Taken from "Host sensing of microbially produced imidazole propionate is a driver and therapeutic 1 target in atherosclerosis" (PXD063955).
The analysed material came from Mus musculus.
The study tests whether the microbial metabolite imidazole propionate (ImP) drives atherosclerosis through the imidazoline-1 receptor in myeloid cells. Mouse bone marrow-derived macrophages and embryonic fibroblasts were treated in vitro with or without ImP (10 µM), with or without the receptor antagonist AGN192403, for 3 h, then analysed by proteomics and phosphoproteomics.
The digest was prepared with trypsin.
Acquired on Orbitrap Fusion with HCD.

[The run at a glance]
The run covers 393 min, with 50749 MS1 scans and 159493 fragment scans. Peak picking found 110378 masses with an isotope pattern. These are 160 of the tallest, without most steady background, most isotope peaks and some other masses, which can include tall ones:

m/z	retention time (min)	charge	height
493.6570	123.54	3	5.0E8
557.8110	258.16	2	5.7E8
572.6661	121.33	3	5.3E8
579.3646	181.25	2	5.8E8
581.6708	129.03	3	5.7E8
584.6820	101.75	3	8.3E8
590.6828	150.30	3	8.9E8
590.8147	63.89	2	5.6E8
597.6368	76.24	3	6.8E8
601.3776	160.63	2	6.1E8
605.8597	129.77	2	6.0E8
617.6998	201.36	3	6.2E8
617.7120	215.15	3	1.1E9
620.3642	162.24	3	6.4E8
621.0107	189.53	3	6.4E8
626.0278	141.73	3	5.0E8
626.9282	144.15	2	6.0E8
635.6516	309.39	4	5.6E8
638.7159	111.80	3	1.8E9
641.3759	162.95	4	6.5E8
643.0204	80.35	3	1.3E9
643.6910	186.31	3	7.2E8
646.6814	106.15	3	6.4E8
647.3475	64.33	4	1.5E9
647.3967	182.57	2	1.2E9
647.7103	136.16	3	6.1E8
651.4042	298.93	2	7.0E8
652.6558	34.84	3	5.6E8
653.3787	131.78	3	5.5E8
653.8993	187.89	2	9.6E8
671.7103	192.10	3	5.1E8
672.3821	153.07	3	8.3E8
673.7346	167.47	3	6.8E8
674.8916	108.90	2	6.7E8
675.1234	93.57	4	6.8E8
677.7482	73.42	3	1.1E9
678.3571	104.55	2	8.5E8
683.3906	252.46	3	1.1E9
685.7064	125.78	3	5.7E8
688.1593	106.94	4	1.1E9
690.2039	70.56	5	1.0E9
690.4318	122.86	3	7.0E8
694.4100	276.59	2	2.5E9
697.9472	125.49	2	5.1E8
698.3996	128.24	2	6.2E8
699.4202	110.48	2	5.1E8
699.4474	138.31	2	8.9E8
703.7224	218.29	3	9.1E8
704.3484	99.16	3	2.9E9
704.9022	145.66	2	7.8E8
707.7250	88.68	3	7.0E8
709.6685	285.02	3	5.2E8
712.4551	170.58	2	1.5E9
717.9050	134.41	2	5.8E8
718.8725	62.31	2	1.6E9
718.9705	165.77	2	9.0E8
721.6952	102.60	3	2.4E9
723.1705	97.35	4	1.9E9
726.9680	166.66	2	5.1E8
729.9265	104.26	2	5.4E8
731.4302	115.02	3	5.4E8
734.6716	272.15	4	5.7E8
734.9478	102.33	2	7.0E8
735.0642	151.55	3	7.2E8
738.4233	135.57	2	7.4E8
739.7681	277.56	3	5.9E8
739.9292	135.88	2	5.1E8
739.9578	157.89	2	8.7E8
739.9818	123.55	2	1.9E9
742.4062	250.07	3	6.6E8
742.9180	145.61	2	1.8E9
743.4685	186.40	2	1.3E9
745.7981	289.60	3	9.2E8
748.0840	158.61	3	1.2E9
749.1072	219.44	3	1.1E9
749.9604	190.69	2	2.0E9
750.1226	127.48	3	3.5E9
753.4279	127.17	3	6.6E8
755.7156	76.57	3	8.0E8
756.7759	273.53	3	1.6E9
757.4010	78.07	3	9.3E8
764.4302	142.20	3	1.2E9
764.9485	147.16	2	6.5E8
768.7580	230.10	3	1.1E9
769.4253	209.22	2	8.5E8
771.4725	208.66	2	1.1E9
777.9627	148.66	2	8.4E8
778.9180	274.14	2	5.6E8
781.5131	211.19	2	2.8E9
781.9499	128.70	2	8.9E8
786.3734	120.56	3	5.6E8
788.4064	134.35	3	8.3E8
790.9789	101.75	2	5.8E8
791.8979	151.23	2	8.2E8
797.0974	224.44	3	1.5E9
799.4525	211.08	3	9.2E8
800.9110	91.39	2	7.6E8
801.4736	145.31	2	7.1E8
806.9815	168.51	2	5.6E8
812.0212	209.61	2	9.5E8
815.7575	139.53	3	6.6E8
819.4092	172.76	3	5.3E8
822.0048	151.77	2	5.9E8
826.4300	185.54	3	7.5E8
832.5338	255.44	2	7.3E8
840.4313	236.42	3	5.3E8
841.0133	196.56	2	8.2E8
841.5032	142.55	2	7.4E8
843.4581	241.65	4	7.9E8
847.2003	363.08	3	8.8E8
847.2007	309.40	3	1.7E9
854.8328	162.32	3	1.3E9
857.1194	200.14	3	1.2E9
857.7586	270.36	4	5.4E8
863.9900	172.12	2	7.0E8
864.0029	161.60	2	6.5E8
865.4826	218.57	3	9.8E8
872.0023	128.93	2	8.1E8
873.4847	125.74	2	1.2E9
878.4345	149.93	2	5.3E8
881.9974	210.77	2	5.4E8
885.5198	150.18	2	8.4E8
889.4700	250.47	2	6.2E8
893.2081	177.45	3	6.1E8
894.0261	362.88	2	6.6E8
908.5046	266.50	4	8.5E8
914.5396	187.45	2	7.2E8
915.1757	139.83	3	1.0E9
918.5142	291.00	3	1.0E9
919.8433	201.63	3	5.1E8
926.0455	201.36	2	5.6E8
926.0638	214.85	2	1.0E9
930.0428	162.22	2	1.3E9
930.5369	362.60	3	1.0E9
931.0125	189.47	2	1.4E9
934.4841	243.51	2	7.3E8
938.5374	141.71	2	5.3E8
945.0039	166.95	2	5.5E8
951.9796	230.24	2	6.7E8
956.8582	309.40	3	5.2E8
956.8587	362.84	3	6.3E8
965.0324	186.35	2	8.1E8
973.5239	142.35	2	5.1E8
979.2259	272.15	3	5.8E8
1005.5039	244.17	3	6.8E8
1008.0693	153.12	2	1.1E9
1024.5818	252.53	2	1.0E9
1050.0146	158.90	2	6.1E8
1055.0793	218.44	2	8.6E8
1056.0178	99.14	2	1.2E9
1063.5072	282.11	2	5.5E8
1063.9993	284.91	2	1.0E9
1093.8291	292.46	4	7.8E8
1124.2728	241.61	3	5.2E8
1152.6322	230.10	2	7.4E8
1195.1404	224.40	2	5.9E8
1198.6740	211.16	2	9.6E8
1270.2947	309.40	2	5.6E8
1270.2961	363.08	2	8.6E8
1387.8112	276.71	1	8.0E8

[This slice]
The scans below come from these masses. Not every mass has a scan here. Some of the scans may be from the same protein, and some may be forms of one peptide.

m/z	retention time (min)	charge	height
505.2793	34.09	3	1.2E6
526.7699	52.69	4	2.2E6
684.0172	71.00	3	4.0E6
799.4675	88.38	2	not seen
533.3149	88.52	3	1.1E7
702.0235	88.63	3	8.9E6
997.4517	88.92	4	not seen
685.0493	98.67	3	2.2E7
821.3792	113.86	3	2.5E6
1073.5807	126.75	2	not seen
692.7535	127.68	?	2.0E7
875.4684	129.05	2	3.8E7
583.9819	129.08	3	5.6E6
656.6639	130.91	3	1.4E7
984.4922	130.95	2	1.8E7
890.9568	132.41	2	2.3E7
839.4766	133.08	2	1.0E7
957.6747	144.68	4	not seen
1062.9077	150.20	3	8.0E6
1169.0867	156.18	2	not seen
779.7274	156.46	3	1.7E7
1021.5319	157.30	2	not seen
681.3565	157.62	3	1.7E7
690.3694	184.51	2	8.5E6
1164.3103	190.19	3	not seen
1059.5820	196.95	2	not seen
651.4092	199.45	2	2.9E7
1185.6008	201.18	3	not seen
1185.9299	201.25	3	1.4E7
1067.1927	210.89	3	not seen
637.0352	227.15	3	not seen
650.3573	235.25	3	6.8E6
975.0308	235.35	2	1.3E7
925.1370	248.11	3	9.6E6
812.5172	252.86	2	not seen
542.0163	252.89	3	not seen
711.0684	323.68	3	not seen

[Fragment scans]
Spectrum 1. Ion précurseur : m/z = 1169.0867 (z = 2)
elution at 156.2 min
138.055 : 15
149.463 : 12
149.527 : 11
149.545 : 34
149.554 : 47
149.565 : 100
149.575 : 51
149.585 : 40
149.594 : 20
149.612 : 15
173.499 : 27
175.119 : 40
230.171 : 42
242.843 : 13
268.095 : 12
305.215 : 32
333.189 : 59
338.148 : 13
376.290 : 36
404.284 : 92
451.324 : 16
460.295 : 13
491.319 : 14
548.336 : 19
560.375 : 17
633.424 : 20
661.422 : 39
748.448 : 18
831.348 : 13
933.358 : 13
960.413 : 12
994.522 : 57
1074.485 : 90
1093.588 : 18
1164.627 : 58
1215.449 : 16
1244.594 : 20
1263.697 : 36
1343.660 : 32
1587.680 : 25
Ions assigned:
175.119,y1
333.189,y3
1074.485,y10
1244.594,y12
1343.660,y13
404.284,b1
491.319,b2
548.336,b3
661.422,b4
748.448,b5
994.522,b7
1093.588,b8
1164.627,b9
1263.697,b10
960.413,y9-NH3
376.290,a1
633.424,a4
305.215,whole tag
Peptide candidates:
- (+304.21)-VSGISMDVAVPENTGQDSAR: 99%
From: a variant or close relative of Basement membrane-specific heparan sulfate proteoglycan core protein (Hspg2, Q05793)

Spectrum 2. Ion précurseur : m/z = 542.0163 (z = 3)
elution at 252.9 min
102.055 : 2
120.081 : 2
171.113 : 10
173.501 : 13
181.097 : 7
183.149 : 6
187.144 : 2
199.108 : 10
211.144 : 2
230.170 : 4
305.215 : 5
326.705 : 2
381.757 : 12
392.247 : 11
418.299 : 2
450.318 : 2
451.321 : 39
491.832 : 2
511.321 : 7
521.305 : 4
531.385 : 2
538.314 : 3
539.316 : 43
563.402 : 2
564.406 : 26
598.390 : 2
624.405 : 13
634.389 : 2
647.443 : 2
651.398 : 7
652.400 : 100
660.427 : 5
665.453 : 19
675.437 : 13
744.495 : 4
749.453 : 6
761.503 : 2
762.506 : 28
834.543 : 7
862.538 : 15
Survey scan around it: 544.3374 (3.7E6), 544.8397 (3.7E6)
Ions assigned:
451.321,y1
564.406,y2
665.453,y3
762.506,y4
381.757,y4²⁺
392.247,b1
539.316,b2
652.400,b3
749.453,b4
862.538,b5
647.443,y3-H2O
744.495,y4-H2O
521.305,b2-H2O
634.389,b3-H2O
511.321,a2
624.405,a3
834.543,a5
171.113,int(PT-CO)
181.097,int(PT-H2O)
183.149,int(LP-CO)
199.108,int(PT)
211.144,int(LP)
120.081,imm F
305.215,whole tag
Peptide candidates:
- (+304.21)-SFLPLPTIK(+304.21): 99%
From: Basement membrane-specific heparan sulfate proteoglycan core protein (Hspg2, Q05793)

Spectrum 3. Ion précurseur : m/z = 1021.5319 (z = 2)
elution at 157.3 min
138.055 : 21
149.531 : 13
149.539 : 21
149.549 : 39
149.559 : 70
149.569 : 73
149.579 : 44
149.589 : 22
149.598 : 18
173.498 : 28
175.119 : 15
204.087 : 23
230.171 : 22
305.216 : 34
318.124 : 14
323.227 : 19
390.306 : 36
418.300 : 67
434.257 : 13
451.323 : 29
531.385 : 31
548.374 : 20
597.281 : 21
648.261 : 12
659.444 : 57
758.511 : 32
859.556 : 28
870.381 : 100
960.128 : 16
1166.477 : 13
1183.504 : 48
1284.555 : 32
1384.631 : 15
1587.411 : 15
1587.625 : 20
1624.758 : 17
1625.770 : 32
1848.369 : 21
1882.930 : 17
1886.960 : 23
Ions assigned:
175.119,y1
597.281,y4
870.381,y7
1183.504,y10
1284.555,y11
1624.758,y14
418.300,b1
531.385,b2
659.444,b3
758.511,b4
859.556,b5
318.124,y2-NH3
1166.477,y10-NH3
390.306,a1
305.216,whole tag
1625.770,y14 iso1
Peptide candidates:
- (+304.21)-LLQVTPTDSGEYVC(+57.02)R: 99%
From: a variant or close relative of Basement membrane-specific heparan sulfate proteoglycan core protein (Hspg2, Q05793)

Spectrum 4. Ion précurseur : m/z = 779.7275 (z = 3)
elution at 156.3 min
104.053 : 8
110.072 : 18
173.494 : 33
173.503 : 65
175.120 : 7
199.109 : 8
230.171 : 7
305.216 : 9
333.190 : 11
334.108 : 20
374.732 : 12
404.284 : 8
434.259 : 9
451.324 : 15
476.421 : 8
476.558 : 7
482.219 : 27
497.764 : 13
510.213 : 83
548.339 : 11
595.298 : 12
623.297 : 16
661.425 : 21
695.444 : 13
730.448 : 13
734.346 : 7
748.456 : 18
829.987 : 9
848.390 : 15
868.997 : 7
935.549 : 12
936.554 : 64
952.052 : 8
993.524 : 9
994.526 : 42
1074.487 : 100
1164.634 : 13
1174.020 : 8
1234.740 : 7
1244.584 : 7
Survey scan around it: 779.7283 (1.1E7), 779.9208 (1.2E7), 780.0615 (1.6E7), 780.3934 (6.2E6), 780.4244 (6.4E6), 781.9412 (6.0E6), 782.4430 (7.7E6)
The same neutral mass as scan 1, in a different charge state and at about the same time. Shared peaks include that scan's b4, b5, b7, b9, y1, y3, y10 and y12.
Ions assigned:
175.120,y1
333.190,y3
734.346,y7
848.390,y8
1074.487,y10
1244.584,y12
404.284,b1
548.339,b3
661.425,b4
748.456,b5
994.526,b7
1164.634,b9
730.448,b5-H2O
334.108,int(SMD)
104.053,imm M
305.216,whole tag
Peptide candidates:
- (+304.21)-VSGISMDVAVPENTGQDSAR: 99%
From: a variant or close relative of Basement membrane-specific heparan sulfate proteoglycan core protein (Hspg2, Q05793)

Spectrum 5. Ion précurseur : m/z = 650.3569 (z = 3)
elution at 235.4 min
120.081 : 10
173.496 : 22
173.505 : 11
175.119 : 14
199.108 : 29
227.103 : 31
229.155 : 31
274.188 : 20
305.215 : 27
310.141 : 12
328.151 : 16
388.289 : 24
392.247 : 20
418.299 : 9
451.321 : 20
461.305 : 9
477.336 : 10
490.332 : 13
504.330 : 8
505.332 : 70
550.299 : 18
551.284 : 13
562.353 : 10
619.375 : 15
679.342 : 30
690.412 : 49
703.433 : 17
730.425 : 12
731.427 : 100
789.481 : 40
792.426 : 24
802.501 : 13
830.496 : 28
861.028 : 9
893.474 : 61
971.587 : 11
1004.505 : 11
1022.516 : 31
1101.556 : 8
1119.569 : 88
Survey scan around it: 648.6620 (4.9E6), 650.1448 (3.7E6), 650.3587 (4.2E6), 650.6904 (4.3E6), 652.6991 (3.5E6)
Ions assigned:
175.119,y1
274.188,y2
550.299,y4
679.342,y5
792.426,y6
893.474,y7
1022.516,y8
1119.569,y9
392.247,b1
505.332,b2
731.427,b4
830.496,b5
1004.505,y8-H2O
1101.556,y9-H2O
551.284,y9-H2O²⁺
477.336,a2
703.433,a4
802.501,a5
199.108,int(PE-CO)
227.103,int(PE)
310.141,int(PET-H2O)
328.151,int(PET)
120.081,imm F
305.215,whole tag
Peptide candidates:
- (+304.21)-SLPEVPETIEFEVR: 99%
From: Basement membrane-specific heparan sulfate proteoglycan core protein (Hspg2, Q05793)

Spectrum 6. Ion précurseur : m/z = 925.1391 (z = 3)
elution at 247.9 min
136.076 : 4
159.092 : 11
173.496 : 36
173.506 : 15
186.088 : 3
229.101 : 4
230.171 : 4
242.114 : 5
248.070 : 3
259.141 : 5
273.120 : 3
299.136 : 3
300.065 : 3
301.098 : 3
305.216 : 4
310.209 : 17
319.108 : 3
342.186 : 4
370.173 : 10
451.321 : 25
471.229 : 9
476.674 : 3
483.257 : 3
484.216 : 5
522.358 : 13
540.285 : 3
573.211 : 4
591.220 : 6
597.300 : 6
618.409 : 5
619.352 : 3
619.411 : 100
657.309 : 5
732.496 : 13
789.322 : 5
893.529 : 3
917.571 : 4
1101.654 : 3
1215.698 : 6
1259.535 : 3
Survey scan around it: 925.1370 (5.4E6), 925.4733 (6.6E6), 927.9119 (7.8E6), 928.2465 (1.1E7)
Ions assigned:
451.321,y1
522.358,y2
619.411,y3
310.209,y3²⁺
732.496,y4
917.571,y6
1101.654,y8
1215.698,y10
248.070,b2
319.108,b3
591.220,b6
789.322,b8
1259.535,b12
301.098,b3-H2O
573.211,b6-H2O
186.088,int(GQ)
229.101,int(PM)
242.114,int(GPS)
273.120,int(TGN)
299.136,int(GGPS)
342.186,int(PML)
370.173,int(TGNP)
471.229,int(PMLE)
483.257,int(PSGQL)
540.285,int(PTPML)
657.309,int(PMLEW)
159.092,imm W
305.216,whole tag
Peptide candidates:
- C(+57.02)SATGNPTPMLEWIGGPSGQLPAK(+304.21): 99%
From: Basement membrane-specific heparan sulfate proteoglycan core protein (Hspg2, Q05793)

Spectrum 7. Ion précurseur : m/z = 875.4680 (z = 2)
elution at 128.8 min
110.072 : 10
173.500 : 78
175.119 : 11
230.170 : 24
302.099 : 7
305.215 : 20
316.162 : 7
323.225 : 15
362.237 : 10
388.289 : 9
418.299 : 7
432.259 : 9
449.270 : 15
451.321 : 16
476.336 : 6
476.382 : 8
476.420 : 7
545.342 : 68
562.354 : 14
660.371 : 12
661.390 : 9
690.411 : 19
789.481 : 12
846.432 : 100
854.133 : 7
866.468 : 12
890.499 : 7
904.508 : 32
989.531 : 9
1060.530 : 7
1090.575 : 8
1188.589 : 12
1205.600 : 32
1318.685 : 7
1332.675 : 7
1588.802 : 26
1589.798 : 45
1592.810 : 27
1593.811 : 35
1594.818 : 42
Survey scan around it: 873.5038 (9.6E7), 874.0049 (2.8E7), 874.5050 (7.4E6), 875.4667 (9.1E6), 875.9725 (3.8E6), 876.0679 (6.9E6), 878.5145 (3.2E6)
Ions assigned:
175.119,y1
432.259,y4
545.342,y5
660.371,y6
846.432,y8
1060.530,y10
1188.589,y11
362.237,b1
449.270,b2
562.354,b3
690.411,b4
789.481,b5
904.508,b6
1090.575,b8
1205.600,b9
1318.685,b10
316.162,y3-NH3
866.468,p-H2O²⁺
302.099,int(DGE)
305.215,whole tag
Peptide candidates:
- (+304.21)-GSIQVDGEDLVTGR: 99%
From: Basement membrane-specific heparan sulfate proteoglycan core protein (Hspg2, Q05793)

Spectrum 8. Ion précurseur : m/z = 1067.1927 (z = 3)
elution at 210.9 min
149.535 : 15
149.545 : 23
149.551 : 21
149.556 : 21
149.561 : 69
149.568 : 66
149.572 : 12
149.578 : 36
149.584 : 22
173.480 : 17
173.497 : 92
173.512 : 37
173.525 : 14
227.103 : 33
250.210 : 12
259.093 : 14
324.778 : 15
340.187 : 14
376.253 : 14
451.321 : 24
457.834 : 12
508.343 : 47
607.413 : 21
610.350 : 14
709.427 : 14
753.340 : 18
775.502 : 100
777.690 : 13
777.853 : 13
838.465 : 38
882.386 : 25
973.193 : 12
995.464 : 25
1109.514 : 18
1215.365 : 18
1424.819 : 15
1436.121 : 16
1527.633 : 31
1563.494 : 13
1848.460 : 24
Ions assigned:
451.321,y1
508.343,y2
607.413,y3
775.502,y5
753.340,b4
882.386,b5
995.464,b6
1109.514,b7
1527.633,b10
340.187,int(PEL)
Peptide candidates:
- (+304.21)-DMSDELNC(+57.02)EEPVPELSSSTPAVGK(+304.21): 90%
From: Basement membrane-specific heparan sulfate proteoglycan core protein (Hspg2, Q05793)

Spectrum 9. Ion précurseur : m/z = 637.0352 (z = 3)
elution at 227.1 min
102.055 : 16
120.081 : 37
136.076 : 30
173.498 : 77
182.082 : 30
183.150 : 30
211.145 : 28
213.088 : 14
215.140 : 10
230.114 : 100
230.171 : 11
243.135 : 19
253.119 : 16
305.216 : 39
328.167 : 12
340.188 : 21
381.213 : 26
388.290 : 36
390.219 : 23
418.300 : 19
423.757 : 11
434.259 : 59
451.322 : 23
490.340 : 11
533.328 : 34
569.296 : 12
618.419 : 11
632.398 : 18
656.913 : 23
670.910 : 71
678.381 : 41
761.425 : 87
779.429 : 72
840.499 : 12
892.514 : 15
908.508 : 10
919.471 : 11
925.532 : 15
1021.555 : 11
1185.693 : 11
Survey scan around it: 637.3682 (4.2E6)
Ions assigned:
230.114,y2
569.296,y5
418.300,b1
533.328,b2
632.398,b3
908.508,b5
670.910,b6²⁺
840.499,b9²⁺
213.088,y2-NH3
340.188,int(PLE)
102.055,imm E
120.081,imm F
305.216,whole tag
Peptide candidates:
- (+304.21)-LDVEFK(+304.21)PLEPN: 99%
From: Basement membrane-specific heparan sulfate proteoglycan core protein (Hspg2, Q05793)

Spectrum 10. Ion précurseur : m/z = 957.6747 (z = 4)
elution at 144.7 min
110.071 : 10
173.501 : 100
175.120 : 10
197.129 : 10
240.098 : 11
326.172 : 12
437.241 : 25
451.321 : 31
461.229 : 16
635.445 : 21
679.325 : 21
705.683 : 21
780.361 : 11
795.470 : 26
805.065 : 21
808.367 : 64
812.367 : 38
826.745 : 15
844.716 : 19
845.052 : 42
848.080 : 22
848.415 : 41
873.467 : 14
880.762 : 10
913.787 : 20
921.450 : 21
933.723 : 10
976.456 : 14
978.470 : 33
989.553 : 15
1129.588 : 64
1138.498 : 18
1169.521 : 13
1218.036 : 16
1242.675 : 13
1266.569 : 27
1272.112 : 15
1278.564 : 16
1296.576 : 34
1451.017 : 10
Ions assigned:
451.321,y1
635.445,y3
795.470,y4
989.553,y6
976.456,y14²⁺
1169.521,y17²⁺
1218.036,y18²⁺
812.367,y18³⁺
1266.569,y19²⁺
844.716,y19³⁺
679.325,b4
808.367,b5
921.450,b6
978.470,b7
1138.498,b8
1296.576,b10
1278.564,b10-H2O
110.071,imm H
845.052,y19³⁺ iso1
Peptide candidates:
- (+304.21)-DGSDELGC(+57.02)ASPPPC(+57.02)EPNEFAC(+57.02)EN(+0.98)GHC(+57.02)ALK(+304.21): 70%
- (+304.21)-DGSDELGC(+57.02)ASPPPC(+57.02)EPN(+0.98)EFAC(+57.02)ENGHC(+57.02)ALK(+304.21): 10%
- none of these: 20%
These differ only in where the modification sits.
From: Basement membrane-specific heparan sulfate proteoglycan core protein (Hspg2, Q05793)

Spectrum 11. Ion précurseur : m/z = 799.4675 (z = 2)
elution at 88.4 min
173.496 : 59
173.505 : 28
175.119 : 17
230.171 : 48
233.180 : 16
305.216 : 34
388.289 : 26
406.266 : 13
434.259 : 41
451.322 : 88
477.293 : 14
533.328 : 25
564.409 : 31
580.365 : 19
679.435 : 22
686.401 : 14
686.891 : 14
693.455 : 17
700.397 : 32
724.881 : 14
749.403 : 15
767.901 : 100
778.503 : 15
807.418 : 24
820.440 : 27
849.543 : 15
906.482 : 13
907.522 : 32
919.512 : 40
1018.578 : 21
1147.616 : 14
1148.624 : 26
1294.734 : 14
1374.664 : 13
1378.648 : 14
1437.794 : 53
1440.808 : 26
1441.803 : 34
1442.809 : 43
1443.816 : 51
Ions assigned:
451.322,y1
580.365,y2
679.435,y3
778.503,y4
849.543,y5
434.259,b1
533.328,b2
749.403,b4
820.440,b5
919.512,b6
1018.578,b7
1147.616,b8
406.266,a1
305.216,whole tag
Peptide candidates:
- (+304.21)-EVSEAVVEK(+304.21): 99%
From: Basement membrane-specific heparan sulfate proteoglycan core protein (Hspg2, Q05793)

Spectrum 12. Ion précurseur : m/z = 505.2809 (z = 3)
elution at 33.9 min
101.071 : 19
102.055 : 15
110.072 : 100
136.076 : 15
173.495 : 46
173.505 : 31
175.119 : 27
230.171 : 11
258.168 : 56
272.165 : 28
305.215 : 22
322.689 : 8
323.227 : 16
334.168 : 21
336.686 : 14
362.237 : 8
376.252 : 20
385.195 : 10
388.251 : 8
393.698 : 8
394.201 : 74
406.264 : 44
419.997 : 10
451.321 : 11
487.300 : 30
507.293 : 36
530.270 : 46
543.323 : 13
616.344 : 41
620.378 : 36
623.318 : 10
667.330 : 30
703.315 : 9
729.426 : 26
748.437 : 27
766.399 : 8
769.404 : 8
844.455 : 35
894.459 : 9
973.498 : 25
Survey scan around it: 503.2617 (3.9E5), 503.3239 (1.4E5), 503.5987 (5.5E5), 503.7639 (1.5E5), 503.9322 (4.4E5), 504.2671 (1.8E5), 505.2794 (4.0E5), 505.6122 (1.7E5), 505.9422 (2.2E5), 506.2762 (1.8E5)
Ions assigned:
175.119,y1
530.270,y6
667.330,y7
334.168,y7²⁺
766.399,y8
894.459,y9
376.252,b1
507.293,b2
620.378,b3
748.437,b4
101.071,imm Q
110.072,imm H
305.215,whole tag
Peptide candidates:
- (+304.21)-AMLQVHGGSGPR: 99%
From: Basement membrane-specific heparan sulfate proteoglycan core protein (Hspg2, Q05793)
Likely also present: (+304.21)-THEDIEAQIR (3+, m/z 505.94): y4 487.300, b2 543.323, y5 616.344, y6 729.426, y7 844.455, y8 973.498

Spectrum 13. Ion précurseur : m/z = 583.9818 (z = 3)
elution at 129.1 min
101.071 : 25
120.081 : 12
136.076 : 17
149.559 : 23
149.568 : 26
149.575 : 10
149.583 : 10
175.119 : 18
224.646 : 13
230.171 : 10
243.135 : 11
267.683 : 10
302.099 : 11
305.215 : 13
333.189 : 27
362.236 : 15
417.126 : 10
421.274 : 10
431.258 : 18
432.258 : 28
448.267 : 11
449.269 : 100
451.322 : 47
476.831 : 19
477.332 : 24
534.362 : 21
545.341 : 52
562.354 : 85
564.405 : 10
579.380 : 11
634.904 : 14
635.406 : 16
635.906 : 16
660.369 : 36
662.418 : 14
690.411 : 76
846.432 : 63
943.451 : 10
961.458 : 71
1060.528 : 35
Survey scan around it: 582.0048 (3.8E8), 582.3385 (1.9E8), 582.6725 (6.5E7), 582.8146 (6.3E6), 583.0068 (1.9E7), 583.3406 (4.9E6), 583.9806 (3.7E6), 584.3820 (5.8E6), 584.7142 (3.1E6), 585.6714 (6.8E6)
The same neutral mass as scan 7, in a different charge state and at about the same time. The peaks in common include that scan's b3, b4, y1, y4, y5, y6, y8 and y10.
Ions assigned:
175.119,y1
333.189,y3
432.258,y4
545.341,y5
660.369,y6
846.432,y8
961.458,y9
1060.528,y10
362.236,b1
449.269,b2
562.354,b3
690.411,b4
943.451,y9-H2O
431.258,b2-H2O
421.274,a2
534.362,a3
662.418,a4
302.099,int(DGE)
417.126,int(DGED)
101.071,imm Q
305.215,whole tag
Peptide candidates:
- (+304.21)-GSIQVDGEDLVTGR: 99%
From: Basement membrane-specific heparan sulfate proteoglycan core protein (Hspg2, Q05793)

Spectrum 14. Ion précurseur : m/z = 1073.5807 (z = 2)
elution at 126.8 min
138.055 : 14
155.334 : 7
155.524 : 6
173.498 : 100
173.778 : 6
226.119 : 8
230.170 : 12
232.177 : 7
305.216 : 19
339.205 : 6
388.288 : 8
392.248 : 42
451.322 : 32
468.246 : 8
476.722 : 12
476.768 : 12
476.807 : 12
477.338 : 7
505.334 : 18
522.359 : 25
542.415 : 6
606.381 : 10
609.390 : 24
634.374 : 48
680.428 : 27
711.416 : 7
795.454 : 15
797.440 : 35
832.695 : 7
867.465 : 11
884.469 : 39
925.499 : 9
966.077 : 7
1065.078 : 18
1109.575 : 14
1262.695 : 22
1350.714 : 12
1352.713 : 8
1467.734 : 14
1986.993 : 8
Ions assigned:
451.322,y1
522.359,y2
609.390,y3
680.428,y4
795.454,y5
1262.695,y9
392.248,b1
505.334,b2
634.374,b3
797.440,b4
884.469,b5
1109.575,b7
477.338,a2
606.381,a3
1065.078,p-NH3²⁺
226.119,int(PQ)
339.205,int(PQL)
468.246,int(PQLE)
305.216,whole tag
Peptide candidates:
- (+304.21)-SIEYSPQLEDASAK(+304.21): 99%
From: Basement membrane-specific heparan sulfate proteoglycan core protein (Hspg2, Q05793)

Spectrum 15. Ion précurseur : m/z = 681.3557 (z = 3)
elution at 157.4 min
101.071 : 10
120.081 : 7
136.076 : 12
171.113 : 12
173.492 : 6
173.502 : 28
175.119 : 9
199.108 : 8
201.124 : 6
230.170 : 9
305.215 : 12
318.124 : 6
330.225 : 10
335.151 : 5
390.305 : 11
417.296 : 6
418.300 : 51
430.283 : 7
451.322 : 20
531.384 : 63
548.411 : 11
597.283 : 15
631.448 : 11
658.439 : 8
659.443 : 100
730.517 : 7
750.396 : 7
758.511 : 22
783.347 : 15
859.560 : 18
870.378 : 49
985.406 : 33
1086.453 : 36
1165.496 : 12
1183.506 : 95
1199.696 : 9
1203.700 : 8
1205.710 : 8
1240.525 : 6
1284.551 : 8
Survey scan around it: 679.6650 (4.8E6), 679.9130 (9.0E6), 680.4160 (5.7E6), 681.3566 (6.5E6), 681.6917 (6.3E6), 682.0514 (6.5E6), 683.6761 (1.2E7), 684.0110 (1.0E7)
The same neutral mass as scan 3, in a different charge state and at about the same time. Shared peaks include that scan's b3, b4, b5, y1, y4, y7, y10 and y11.
Ions assigned:
175.119,y1
335.151,y2
597.283,y4
783.347,y6
870.378,y7
985.406,y8
1086.453,y9
1183.506,y10
1284.551,y11
418.300,b1
531.384,b2
659.443,b3
758.511,b4
859.560,b5
318.124,y2-NH3
1165.496,y10-H2O
390.305,a1
631.448,a3
730.517,a4
171.113,int(TP-CO)
199.108,int(TP)
201.124,int(VT)
101.071,imm Q
136.076,imm Y
305.215,whole tag
Peptide candidates:
- (+304.21)-LLQVTPTDSGEYVC(+57.02)R: 99%
From: a variant or close relative of Basement membrane-specific heparan sulfate proteoglycan core protein (Hspg2, Q05793)

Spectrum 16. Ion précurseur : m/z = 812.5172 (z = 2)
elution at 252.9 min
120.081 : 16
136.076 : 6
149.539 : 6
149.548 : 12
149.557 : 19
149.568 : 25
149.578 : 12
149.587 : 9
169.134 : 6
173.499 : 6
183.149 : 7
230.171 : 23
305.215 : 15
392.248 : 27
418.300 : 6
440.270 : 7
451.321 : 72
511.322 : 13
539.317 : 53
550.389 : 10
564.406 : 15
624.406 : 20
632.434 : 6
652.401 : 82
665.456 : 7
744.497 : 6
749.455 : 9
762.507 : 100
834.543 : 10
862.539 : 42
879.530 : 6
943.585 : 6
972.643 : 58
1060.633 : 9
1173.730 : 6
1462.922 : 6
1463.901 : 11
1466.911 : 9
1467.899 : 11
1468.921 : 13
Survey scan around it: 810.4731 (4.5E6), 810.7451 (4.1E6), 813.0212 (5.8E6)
The same neutral mass as scan 2, in a different charge state and at about the same time. The peaks in common include that scan's b2, b3, b4, b5, y1, y2, y3 and y4.
Ions assigned:
451.321,y1
564.406,y2
665.456,y3
762.507,y4
972.643,y6
392.248,b1
539.317,b2
652.401,b3
749.455,b4
862.539,b5
1060.633,b7
1173.730,b8
744.497,y4-H2O
511.322,a2
624.406,a3
834.543,a5
120.081,imm F
305.215,whole tag
Peptide candidates:
- (+304.21)-SFLPLPTIK(+304.21): 99%
From: Basement membrane-specific heparan sulfate proteoglycan core protein (Hspg2, Q05793)

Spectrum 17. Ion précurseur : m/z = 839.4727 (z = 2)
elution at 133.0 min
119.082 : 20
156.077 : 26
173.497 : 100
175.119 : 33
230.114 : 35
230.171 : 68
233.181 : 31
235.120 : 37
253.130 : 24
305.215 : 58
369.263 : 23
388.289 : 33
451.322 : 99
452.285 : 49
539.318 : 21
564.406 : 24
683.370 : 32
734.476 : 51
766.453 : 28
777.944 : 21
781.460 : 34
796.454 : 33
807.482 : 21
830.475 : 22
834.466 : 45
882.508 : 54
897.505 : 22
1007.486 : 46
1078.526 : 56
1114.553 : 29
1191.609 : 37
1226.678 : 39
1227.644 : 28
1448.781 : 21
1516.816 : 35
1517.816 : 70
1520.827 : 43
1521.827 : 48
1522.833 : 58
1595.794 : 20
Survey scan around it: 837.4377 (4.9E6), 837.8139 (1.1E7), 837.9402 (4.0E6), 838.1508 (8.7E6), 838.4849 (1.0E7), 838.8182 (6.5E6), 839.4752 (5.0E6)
Ions assigned:
451.322,y1
564.406,y2
781.460,y4
882.508,y5
1226.678,y9
452.285,b1
539.318,b2
683.370,b4
796.454,b5
897.505,b6
1114.553,b8
1227.644,b9
830.475,p-H2O²⁺
305.215,whole tag
Peptide candidates:
- (+304.21)-FSSGITGC(+57.02)IK(+304.21): 90%
From: Basement membrane-specific heparan sulfate proteoglycan core protein (Hspg2, Q05793)

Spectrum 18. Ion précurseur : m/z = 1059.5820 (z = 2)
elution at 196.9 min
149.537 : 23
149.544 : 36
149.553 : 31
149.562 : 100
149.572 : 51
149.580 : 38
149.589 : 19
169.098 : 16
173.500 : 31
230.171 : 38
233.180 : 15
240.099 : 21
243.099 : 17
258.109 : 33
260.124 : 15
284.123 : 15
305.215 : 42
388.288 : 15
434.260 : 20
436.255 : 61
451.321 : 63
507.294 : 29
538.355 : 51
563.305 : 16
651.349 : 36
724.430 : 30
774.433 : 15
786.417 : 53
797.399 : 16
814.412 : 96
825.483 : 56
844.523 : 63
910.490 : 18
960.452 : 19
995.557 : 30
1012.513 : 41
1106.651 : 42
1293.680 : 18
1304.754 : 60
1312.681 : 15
Ions assigned:
451.321,y1
538.355,y2
724.430,y3
825.483,y4
1106.651,y7
1304.754,y9
436.255,b1
507.294,b2
651.349,b4
814.412,b5
1012.513,b7
1293.680,b10
786.417,a5
169.098,int(PA)
305.215,whole tag
Peptide candidates:
- (+304.21)-MASGYPTPAITWSK(+304.21): 99%
From: Basement membrane-specific heparan sulfate proteoglycan core protein (Hspg2, Q05793)

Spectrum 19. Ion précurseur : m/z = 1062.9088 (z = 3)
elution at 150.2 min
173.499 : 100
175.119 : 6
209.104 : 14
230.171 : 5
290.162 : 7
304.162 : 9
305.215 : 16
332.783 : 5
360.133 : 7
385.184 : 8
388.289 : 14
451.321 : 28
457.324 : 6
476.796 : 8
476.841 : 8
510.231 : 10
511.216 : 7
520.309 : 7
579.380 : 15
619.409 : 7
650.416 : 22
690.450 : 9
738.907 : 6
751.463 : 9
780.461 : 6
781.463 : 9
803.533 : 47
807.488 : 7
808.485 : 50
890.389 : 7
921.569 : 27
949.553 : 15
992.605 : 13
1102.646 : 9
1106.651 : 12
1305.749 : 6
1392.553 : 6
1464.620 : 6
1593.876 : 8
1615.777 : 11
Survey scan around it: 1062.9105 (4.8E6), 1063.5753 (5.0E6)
Ions assigned:
451.321,y1
579.380,y2
650.416,y3
751.463,y4
808.485,y5
921.569,y6
992.605,y7
1106.651,y8
1305.749,y10
803.533,b5
1102.646,b8
1593.876,b13
738.907,b12-H2O²⁺
360.133,int(C(+57.02)QA)
385.184,int(AQNA)
619.409,int(SVK(+304.21))
690.450,int(ASVK(+304.21))
305.215,whole tag
Peptide candidates:
- IASVK(+304.21)PSDAGTYVC(+57.02)QAQNALGTAQK(+304.21): 99%
From: Basement membrane-specific heparan sulfate proteoglycan core protein (Hspg2, Q05793)

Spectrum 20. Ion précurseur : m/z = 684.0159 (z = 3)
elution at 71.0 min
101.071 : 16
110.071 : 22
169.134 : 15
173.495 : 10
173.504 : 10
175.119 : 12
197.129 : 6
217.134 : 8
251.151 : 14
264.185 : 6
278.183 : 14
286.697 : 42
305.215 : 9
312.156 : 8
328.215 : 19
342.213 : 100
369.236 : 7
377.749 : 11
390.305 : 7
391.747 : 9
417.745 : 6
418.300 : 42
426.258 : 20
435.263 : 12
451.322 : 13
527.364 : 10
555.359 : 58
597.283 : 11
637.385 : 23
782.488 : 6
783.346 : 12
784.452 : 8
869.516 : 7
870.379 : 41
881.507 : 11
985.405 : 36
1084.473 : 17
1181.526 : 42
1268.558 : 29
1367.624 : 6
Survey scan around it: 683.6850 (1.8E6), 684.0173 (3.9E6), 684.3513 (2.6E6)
Ions assigned:
175.119,y1
597.283,y4
783.346,y6
870.379,y7
985.405,y8
1084.473,y9
1181.526,y10
1268.558,y11
1367.624,y12
418.300,b1
555.359,b2
278.183,b2²⁺
342.213,b3²⁺
782.488,b4
391.747,b4²⁺
869.516,b5
435.263,b5²⁺
426.258,b5-H2O²⁺
390.305,a1
527.364,a2
169.134,int(PV-CO)
197.129,int(PV)
312.156,int(PVD)
101.071,imm Q
110.071,imm H
305.215,whole tag
Peptide candidates:
- (+304.21)-LHQVSPVDSGEYVC(+57.02)R: 99%
From: a variant or close relative of Basement membrane-specific heparan sulfate proteoglycan core protein (Hspg2, Q05793)

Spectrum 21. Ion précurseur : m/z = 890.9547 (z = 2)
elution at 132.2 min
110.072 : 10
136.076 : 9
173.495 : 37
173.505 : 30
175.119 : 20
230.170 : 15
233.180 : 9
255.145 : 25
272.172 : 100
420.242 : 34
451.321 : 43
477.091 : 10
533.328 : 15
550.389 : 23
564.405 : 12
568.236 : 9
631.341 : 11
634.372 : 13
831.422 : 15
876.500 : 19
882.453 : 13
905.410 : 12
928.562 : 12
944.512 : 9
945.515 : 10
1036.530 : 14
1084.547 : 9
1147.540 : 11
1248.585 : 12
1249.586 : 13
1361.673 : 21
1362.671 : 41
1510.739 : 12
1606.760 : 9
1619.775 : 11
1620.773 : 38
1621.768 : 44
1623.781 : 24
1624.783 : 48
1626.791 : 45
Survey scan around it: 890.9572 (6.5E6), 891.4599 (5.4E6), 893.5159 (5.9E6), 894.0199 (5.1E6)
Ions assigned:
175.119,y1
272.172,y2
905.410,y8
1147.540,y10
1248.585,y11
1361.673,y12
420.242,b1
533.328,b2
634.372,b3
876.500,b5
1036.530,b6
255.145,y2-NH3
1249.586,y11 iso1
Peptide candidates:
- (+304.21)-DITLEC(+57.02)ISSGEPR: 99%
From: Basement membrane-specific heparan sulfate proteoglycan core protein (Hspg2, Q05793)

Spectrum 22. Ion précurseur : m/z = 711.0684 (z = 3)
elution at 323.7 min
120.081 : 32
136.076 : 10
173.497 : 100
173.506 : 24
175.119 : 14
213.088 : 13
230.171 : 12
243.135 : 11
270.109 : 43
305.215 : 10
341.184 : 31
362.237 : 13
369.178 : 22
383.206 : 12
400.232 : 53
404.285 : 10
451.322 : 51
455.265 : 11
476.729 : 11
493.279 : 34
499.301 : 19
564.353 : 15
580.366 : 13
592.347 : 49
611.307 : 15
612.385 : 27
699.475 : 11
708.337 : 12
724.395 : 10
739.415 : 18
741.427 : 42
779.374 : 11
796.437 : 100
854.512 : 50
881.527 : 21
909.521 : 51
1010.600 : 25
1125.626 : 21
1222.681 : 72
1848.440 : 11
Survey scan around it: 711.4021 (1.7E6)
Ions assigned:
175.119,y1
400.232,y3
499.301,y4
612.385,y5
741.427,y6
854.512,y7
1010.600,y9
1125.626,y10
1222.681,y11
362.237,b1
493.279,b2
592.347,b3
739.415,b4
796.437,b5
909.521,b6
383.206,y3-NH3
724.395,y6-NH3
564.353,a3
881.527,a6
213.088,int(PD)
243.135,int(LE)
270.109,int(PDG)
369.178,int(PDGV)
611.307,int(PDGVLE)
120.081,imm F
305.215,whole tag
Peptide candidates:
- (+304.21)-GMVFGIPDGVLELVPQR: 99%
From: Basement membrane-specific heparan sulfate proteoglycan core protein (Hspg2, Q05793)

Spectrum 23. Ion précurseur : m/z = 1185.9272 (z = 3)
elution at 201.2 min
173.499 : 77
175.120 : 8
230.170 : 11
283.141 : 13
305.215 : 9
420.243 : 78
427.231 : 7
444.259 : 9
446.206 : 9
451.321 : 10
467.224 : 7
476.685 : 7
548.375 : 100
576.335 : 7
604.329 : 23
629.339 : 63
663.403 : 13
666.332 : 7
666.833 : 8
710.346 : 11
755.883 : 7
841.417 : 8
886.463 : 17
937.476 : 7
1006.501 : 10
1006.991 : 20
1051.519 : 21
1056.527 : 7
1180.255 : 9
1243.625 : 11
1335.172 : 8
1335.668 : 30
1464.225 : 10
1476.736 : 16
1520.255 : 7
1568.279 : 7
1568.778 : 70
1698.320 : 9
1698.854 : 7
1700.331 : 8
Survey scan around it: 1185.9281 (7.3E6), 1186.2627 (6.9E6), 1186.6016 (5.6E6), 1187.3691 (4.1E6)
Ions assigned:
175.120,y1
444.259,y4
629.339,y6
841.417,y8
755.883,y13²⁺
1006.991,y17²⁺
1056.527,y18²⁺
1243.625,y21²⁺
1335.668,y23²⁺
1476.736,y26²⁺
1520.255,y27²⁺
1568.778,y28²⁺
420.243,b1
604.329,b3
886.463,b6
1464.225,b23²⁺
427.231,y4-NH3
576.335,a3
1180.255,p-NH3³⁺
283.141,int(PGQ)
446.206,int(PSNF)
467.224,int(PSPGQ)
305.215,whole tag
Peptide candidates:
- (+304.21)-DPSPGQPSNFIVPFQ(+0.98)EQAWQRPDGQPATR: 55%
- (+304.21)-DPSPGQPSNFIVPFQEQAWQ(+0.98)RPDGQPATR: 10%
- (+304.21)-DPSPGQPSNFIVPFQEQ(+0.98)AWQRPDGQPATR: 10%
- none of these: 25%
These differ only in where the modification sits.
From: Basement membrane-specific heparan sulfate proteoglycan core protein (Hspg2, Q05793), if the peptide is right

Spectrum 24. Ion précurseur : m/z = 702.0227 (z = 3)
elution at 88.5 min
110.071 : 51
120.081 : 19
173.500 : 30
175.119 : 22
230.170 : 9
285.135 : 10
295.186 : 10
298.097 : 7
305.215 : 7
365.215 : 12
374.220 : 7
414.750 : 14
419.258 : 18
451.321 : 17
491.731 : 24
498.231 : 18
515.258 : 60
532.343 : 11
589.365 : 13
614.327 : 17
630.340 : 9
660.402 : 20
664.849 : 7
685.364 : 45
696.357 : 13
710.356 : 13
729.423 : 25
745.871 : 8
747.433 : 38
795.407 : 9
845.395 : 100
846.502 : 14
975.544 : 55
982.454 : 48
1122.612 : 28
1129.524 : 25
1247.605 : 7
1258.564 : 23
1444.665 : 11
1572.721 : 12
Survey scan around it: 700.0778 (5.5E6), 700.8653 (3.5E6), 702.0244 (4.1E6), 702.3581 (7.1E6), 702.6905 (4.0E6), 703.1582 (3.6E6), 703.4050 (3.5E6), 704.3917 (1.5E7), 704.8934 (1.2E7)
Ions assigned:
175.119,y1
515.258,y4
614.327,y5
685.364,y6
845.395,y7
982.454,y8
491.731,y8²⁺
1129.524,y9
1258.564,y10
1444.665,y12
1572.721,y14
419.258,b1
532.343,b2
589.365,b3
660.402,b4
747.433,b5
846.502,b6
975.544,b7
1122.612,b8
630.340,b9²⁺
710.356,b10²⁺
745.871,b11²⁺
795.407,b12²⁺
498.231,y4-NH3
729.423,b5-H2O
285.135,int(FH)
298.097,int(HC(+57.02))
110.071,imm H
120.081,imm F
305.215,whole tag
Peptide candidates:
- (+304.21)-NIGASVEFHC(+57.02)AVPNER: 99%
From: Basement membrane-specific heparan sulfate proteoglycan core protein (Hspg2, Q05793)

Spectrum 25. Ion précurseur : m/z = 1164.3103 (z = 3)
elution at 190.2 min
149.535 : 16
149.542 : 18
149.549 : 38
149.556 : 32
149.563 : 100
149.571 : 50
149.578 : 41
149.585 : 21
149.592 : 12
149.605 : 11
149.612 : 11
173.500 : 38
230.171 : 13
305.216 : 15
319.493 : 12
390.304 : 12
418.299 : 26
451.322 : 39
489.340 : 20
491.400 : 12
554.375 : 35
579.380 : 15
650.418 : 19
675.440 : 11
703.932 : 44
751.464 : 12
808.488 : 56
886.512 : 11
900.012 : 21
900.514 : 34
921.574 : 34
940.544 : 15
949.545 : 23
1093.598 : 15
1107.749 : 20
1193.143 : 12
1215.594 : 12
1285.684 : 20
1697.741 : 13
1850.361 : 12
Compared with scan 19, this peptide measures about 304.20 Da heavier. Recurring here: scan 19's y1, y2, y3, y4, y5 and y6. Moved by the same mass: scan 19's b5 to 1107.749.
Ions assigned:
451.322,y1
579.380,y2
650.418,y3
751.464,y4
808.488,y5
921.574,y6
418.299,b1
489.340,b2
675.440,b4
1107.749,b5
554.375,b5²⁺
703.932,b8²⁺
900.012,b12²⁺
949.545,b13²⁺
1093.598,b15²⁺
1193.143,b17²⁺
1285.684,b19²⁺
940.544,b13-H2O²⁺
390.304,a1
305.216,whole tag
900.514,b12²⁺ iso1
Peptide candidates:
- (+304.21)-IASVK(+304.21)PSDAGTYVC(+57.02)QAQNALGTAQK(+304.21): 99%
From: Basement membrane-specific heparan sulfate proteoglycan core protein (Hspg2, Q05793)

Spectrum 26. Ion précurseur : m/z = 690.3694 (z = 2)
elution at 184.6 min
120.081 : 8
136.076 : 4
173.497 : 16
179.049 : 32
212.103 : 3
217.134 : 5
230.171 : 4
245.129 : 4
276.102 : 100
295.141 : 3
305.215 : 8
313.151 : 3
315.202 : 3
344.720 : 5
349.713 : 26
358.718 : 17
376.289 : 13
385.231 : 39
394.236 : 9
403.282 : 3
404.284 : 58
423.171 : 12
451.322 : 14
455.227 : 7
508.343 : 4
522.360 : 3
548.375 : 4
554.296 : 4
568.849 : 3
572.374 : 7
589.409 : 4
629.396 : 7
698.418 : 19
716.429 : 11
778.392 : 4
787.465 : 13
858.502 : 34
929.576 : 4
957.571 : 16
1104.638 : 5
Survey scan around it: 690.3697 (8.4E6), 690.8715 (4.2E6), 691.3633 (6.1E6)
Ions assigned:
179.049,y1
276.102,y2
423.171,y3
404.284,b1
572.374,b3
629.396,b4
716.429,b5
787.465,b6
858.502,b7
957.571,b8
1104.638,b9
698.418,b5-H2O
376.289,a1
929.576,a8
217.134,int(FP-CO)
245.129,int(FP)
313.151,int(PAGS)
455.227,int(PAGSAA)
120.081,imm F
305.215,whole tag
Peptide candidates:
- (+304.21)-VPAGSAAVFPC(+57.02): 99%
From: Basement membrane-specific heparan sulfate proteoglycan core protein (Hspg2, Q05793)

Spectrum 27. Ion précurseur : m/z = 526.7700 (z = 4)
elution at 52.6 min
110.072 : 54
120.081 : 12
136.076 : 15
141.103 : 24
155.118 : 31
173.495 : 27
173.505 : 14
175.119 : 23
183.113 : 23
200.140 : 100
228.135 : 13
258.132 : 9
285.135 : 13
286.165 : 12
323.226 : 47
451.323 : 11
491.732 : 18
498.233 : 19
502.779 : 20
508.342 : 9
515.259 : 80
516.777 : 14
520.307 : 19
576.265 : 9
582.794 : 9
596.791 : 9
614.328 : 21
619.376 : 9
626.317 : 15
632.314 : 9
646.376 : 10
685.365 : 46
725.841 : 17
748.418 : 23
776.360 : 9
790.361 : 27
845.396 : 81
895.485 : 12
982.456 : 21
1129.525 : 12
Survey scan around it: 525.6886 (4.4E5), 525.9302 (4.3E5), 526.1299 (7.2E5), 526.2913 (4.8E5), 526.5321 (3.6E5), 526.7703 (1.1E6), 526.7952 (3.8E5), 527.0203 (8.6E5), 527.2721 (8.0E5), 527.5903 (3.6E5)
The same neutral mass as scan 24, at another charge, but 36 min earlier. The peaks in common include scan 24's y1, y4, y5, y6, y7, y8, y8²⁺ and y9.
Ions assigned:
175.119,y1
515.259,y4
258.132,y4²⁺
614.328,y5
685.365,y6
845.396,y7
982.456,y8
491.732,y8²⁺
1129.525,y9
498.233,y4-NH3
285.135,int(FH)
110.072,imm H
120.081,imm F
Peptide candidates:
- (+304.21)-NIGASVEFHC(+57.02)AVPNER: 90%
From: Basement membrane-specific heparan sulfate proteoglycan core protein (Hspg2, Q05793)

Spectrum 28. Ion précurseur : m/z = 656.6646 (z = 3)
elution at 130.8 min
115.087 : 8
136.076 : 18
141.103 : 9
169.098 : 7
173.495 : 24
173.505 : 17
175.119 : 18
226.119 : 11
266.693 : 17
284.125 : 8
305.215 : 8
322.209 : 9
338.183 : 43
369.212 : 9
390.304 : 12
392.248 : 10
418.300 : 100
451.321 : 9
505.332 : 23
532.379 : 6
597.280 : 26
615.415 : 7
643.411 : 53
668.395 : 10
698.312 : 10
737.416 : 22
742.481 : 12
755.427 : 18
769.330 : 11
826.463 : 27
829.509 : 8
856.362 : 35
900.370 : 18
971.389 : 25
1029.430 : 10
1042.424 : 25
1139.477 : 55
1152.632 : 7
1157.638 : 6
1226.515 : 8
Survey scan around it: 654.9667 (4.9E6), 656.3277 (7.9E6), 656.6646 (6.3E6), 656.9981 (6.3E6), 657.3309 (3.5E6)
Ions assigned:
175.119,y1
597.280,y4
769.330,y6
856.362,y7
971.389,y8
1042.424,y9
1139.477,y10
1226.515,y11
418.300,b1
643.411,b3
742.481,b4
829.509,b5
390.304,a1
615.415,a3
141.103,int(PA-CO)
169.098,int(PA)
226.119,int(PQ)
284.125,int(PAD)
136.076,imm Y
305.215,whole tag
Peptide candidates:
- (+304.21)-LPQVSPADSGDYVC(+57.02)R: 99%
From: a variant or close relative of Basement membrane-specific heparan sulfate proteoglycan core protein (Hspg2, Q05793)

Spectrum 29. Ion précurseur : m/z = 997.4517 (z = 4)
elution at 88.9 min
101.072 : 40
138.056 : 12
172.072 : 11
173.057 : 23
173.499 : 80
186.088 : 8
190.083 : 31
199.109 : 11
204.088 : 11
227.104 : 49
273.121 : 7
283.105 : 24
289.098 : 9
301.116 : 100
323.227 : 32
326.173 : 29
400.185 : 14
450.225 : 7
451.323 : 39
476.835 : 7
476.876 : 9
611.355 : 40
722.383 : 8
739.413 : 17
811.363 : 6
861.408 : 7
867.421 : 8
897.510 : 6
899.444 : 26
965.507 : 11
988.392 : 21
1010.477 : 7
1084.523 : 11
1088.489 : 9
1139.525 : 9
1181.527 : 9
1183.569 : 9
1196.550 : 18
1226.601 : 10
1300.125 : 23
Ions assigned:
451.323,y1
611.355,y2
739.413,y3
899.444,y4
450.225,y4²⁺
1084.523,y6
1226.601,y8
722.383,y3-NH3
1010.477,y5-NH3
326.173,int(VPE)
101.072,imm Q
Peptide candidates:
- (+304.21)-DGQVPEVLGC(+57.02)GC(+57.02)DPHGSISSQC(+57.02)DAAGQC(+57.02)QC(+57.02)K(+304.21) as its M+1 isotope: 55%
- none of these: 45%
From: Basement membrane-specific heparan sulfate proteoglycan core protein (Hspg2, Q05793), if the peptide is right

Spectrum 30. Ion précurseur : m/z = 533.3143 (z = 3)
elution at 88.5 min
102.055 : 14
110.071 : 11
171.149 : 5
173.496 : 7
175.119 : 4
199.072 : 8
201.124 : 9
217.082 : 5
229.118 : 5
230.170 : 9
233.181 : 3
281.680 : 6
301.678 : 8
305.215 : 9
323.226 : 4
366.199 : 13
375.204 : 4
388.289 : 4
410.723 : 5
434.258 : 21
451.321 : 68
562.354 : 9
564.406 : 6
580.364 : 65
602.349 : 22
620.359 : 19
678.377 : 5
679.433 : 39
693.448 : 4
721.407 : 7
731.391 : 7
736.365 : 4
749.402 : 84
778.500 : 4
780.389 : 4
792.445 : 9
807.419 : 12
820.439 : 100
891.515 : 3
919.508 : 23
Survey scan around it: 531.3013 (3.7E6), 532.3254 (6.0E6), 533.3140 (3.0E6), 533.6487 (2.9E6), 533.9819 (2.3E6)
The same neutral mass as scan 11, in a different charge state and at about the same time. The peaks in common include that scan's b1, b4, b5, b6, y1, y2, y3 and y4.
Ions assigned:
451.321,y1
580.364,y2
679.433,y3
778.500,y4
434.258,b1
620.359,b3
749.402,b4
820.439,b5
919.508,b6
562.354,y2-H2O
281.680,y2-H2O²⁺
602.349,b3-H2O
731.391,b4-H2O
721.407,a4
792.445,a5
891.515,a6
199.072,int(SE-H2O)
201.124,int(VE-CO)
217.082,int(SE)
229.118,int(VE)
102.055,imm E
305.215,whole tag
Peptide candidates:
- (+304.21)-EVSEAVVEK(+304.21): 99%
From: Basement membrane-specific heparan sulfate proteoglycan core protein (Hspg2, Q05793)

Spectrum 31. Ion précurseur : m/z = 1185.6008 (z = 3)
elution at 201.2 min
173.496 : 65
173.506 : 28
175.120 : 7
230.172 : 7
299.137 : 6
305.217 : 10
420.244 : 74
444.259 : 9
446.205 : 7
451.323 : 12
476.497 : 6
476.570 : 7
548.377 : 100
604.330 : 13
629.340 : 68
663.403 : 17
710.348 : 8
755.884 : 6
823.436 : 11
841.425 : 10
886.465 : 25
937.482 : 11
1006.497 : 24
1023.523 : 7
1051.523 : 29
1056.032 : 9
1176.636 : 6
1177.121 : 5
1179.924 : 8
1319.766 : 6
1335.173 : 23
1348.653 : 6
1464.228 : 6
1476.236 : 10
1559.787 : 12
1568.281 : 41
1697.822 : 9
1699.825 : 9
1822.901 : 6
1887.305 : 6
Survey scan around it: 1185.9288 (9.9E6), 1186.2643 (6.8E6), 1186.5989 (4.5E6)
Ions assigned:
175.120,y1
444.259,y4
629.340,y6
841.425,y8
755.884,y13²⁺
1006.497,y17²⁺
1056.032,y18²⁺
1335.173,y23²⁺
1476.236,y26²⁺
1568.281,y28²⁺
420.244,b1
604.330,b3
886.465,b6
1179.924,p-NH3³⁺
299.137,int(PSN)
446.205,int(PSNF)
305.217,whole tag
Peptide candidates:
- (+304.21)-DPSPGQPSNFIVPFQEQAWQRPDGQPATR: 90%
From: Basement membrane-specific heparan sulfate proteoglycan core protein (Hspg2, Q05793)
Likely also present: (+304.21)-SGC(+57.02)TINNPAEFIVDPK(+304.21) (2+, m/z 1185.63): y1 451.323, y2 548.377, y3 663.403, b4 710.348, b5 823.436, b6 937.482, b7 1051.523, y9 1319.766, b10 1348.653, b14 1822.901

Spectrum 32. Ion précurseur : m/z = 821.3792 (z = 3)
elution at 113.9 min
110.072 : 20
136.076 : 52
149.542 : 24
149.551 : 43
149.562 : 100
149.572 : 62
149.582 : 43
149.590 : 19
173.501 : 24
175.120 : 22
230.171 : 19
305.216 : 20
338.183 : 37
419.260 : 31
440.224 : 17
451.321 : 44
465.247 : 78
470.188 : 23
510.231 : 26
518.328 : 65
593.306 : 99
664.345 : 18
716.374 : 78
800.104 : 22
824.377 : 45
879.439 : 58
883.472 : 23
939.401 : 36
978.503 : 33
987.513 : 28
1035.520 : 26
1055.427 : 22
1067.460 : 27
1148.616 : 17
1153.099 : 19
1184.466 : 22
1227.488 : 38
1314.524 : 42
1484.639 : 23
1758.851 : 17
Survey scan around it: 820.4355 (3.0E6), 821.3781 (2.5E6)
Ions assigned:
175.120,y1
593.306,y5
664.345,y6
824.377,y7
939.401,y8
1067.460,y9
1227.488,y10
1314.524,y11
1484.639,y13
465.247,b1
716.374,b4
879.439,b5
978.503,b6
1035.520,b7
1148.616,b8
136.076,imm Y
305.216,whole tag
Peptide candidates:
- (+304.21)-C(+57.02)PPGYVGLSC(+57.02)QDC(+57.02)APGYTR: 99%
From: Basement membrane-specific heparan sulfate proteoglycan core protein (Hspg2, Q05793)

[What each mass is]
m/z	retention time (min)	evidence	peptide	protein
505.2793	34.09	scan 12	(+304.21)-AMLQVHGGSGPR	Hspg2
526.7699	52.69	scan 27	(+304.21)-NIGASVEFHC(+57.02)AVPNER	Hspg2
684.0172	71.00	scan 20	(+304.21)-LHQVSPVDSGEYVC(+57.02)R	a variant or close relative of Hspg2
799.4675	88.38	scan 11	(+304.21)-EVSEAVVEK(+304.21)	Hspg2
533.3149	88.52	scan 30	(+304.21)-EVSEAVVEK(+304.21)	Hspg2
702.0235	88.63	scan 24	(+304.21)-NIGASVEFHC(+57.02)AVPNER	Hspg2
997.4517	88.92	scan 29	(+304.21)-DGQVPEVLGC(+57.02)GC(+57.02)DPHGSISSQC(+57.02)DAAGQC(+57.02)QC(+57.02)K(+304.21) as its M+1 isotope (uncertain)	Hspg2, if the peptide is right
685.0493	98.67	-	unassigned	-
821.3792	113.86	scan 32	(+304.21)-C(+57.02)PPGYVGLSC(+57.02)QDC(+57.02)APGYTR	Hspg2
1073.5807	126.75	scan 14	(+304.21)-SIEYSPQLEDASAK(+304.21)	Hspg2
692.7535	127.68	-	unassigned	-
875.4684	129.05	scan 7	(+304.21)-GSIQVDGEDLVTGR	Hspg2
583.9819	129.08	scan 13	(+304.21)-GSIQVDGEDLVTGR	Hspg2
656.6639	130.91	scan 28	(+304.21)-LPQVSPADSGDYVC(+57.02)R	a variant or close relative of Hspg2
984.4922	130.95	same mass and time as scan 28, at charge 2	(+304.21)-LPQVSPADSGDYVC(+57.02)R	a variant or close relative of Hspg2
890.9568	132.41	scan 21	(+304.21)-DITLEC(+57.02)ISSGEPR	Hspg2
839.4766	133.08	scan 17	(+304.21)-FSSGITGC(+57.02)IK(+304.21)	Hspg2
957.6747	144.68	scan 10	(+304.21)-DGSDELGC(+57.02)ASPPPC(+57.02)EPNEFAC(+57.02)EN(+0.98)GHC(+57.02)ALK(+304.21) (site uncertain)	Hspg2
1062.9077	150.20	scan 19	IASVK(+304.21)PSDAGTYVC(+57.02)QAQNALGTAQK(+304.21)	Hspg2
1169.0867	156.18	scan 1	(+304.21)-VSGISMDVAVPENTGQDSAR	a variant or close relative of Hspg2
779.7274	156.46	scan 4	(+304.21)-VSGISMDVAVPENTGQDSAR	a variant or close relative of Hspg2
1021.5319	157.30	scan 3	(+304.21)-LLQVTPTDSGEYVC(+57.02)R	a variant or close relative of Hspg2
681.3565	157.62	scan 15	(+304.21)-LLQVTPTDSGEYVC(+57.02)R	a variant or close relative of Hspg2
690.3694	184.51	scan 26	(+304.21)-VPAGSAAVFPC(+57.02)	Hspg2
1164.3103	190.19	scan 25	(+304.21)-IASVK(+304.21)PSDAGTYVC(+57.02)QAQNALGTAQK(+304.21)	Hspg2
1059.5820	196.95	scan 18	(+304.21)-MASGYPTPAITWSK(+304.21)	Hspg2
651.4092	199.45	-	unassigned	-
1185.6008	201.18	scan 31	(+304.21)-DPSPGQPSNFIVPFQEQAWQRPDGQPATR	Hspg2
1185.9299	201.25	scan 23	(+304.21)-DPSPGQPSNFIVPFQ(+0.98)EQAWQRPDGQPATR (uncertain)	Hspg2, if the peptide is right
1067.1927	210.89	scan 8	(+304.21)-DMSDELNC(+57.02)EEPVPELSSSTPAVGK(+304.21)	Hspg2
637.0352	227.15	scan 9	(+304.21)-LDVEFK(+304.21)PLEPN	Hspg2
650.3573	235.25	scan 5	(+304.21)-SLPEVPETIEFEVR	Hspg2
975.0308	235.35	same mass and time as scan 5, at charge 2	(+304.21)-SLPEVPETIEFEVR	Hspg2
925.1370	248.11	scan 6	C(+57.02)SATGNPTPMLEWIGGPSGQLPAK(+304.21)	Hspg2
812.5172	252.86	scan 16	(+304.21)-SFLPLPTIK(+304.21)	Hspg2
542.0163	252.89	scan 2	(+304.21)-SFLPLPTIK(+304.21)	Hspg2
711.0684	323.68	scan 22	(+304.21)-GMVFGIPDGVLELVPQR	Hspg2

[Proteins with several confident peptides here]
- Scans 1, 2, 3, 4, 5, 6, 7, 8, 9, 10, 11, 12, 13, 14, 15, 16, 17, 18, 19, 20, 21, 22, 24, 25, 26, 27, 28, 30, 31 and 32: 23 peptides of Basement membrane-specific heparan sulfate proteoglycan core protein (Hspg2, Q05793) or of its close relatives. Scans 23 and 29 may belong here too.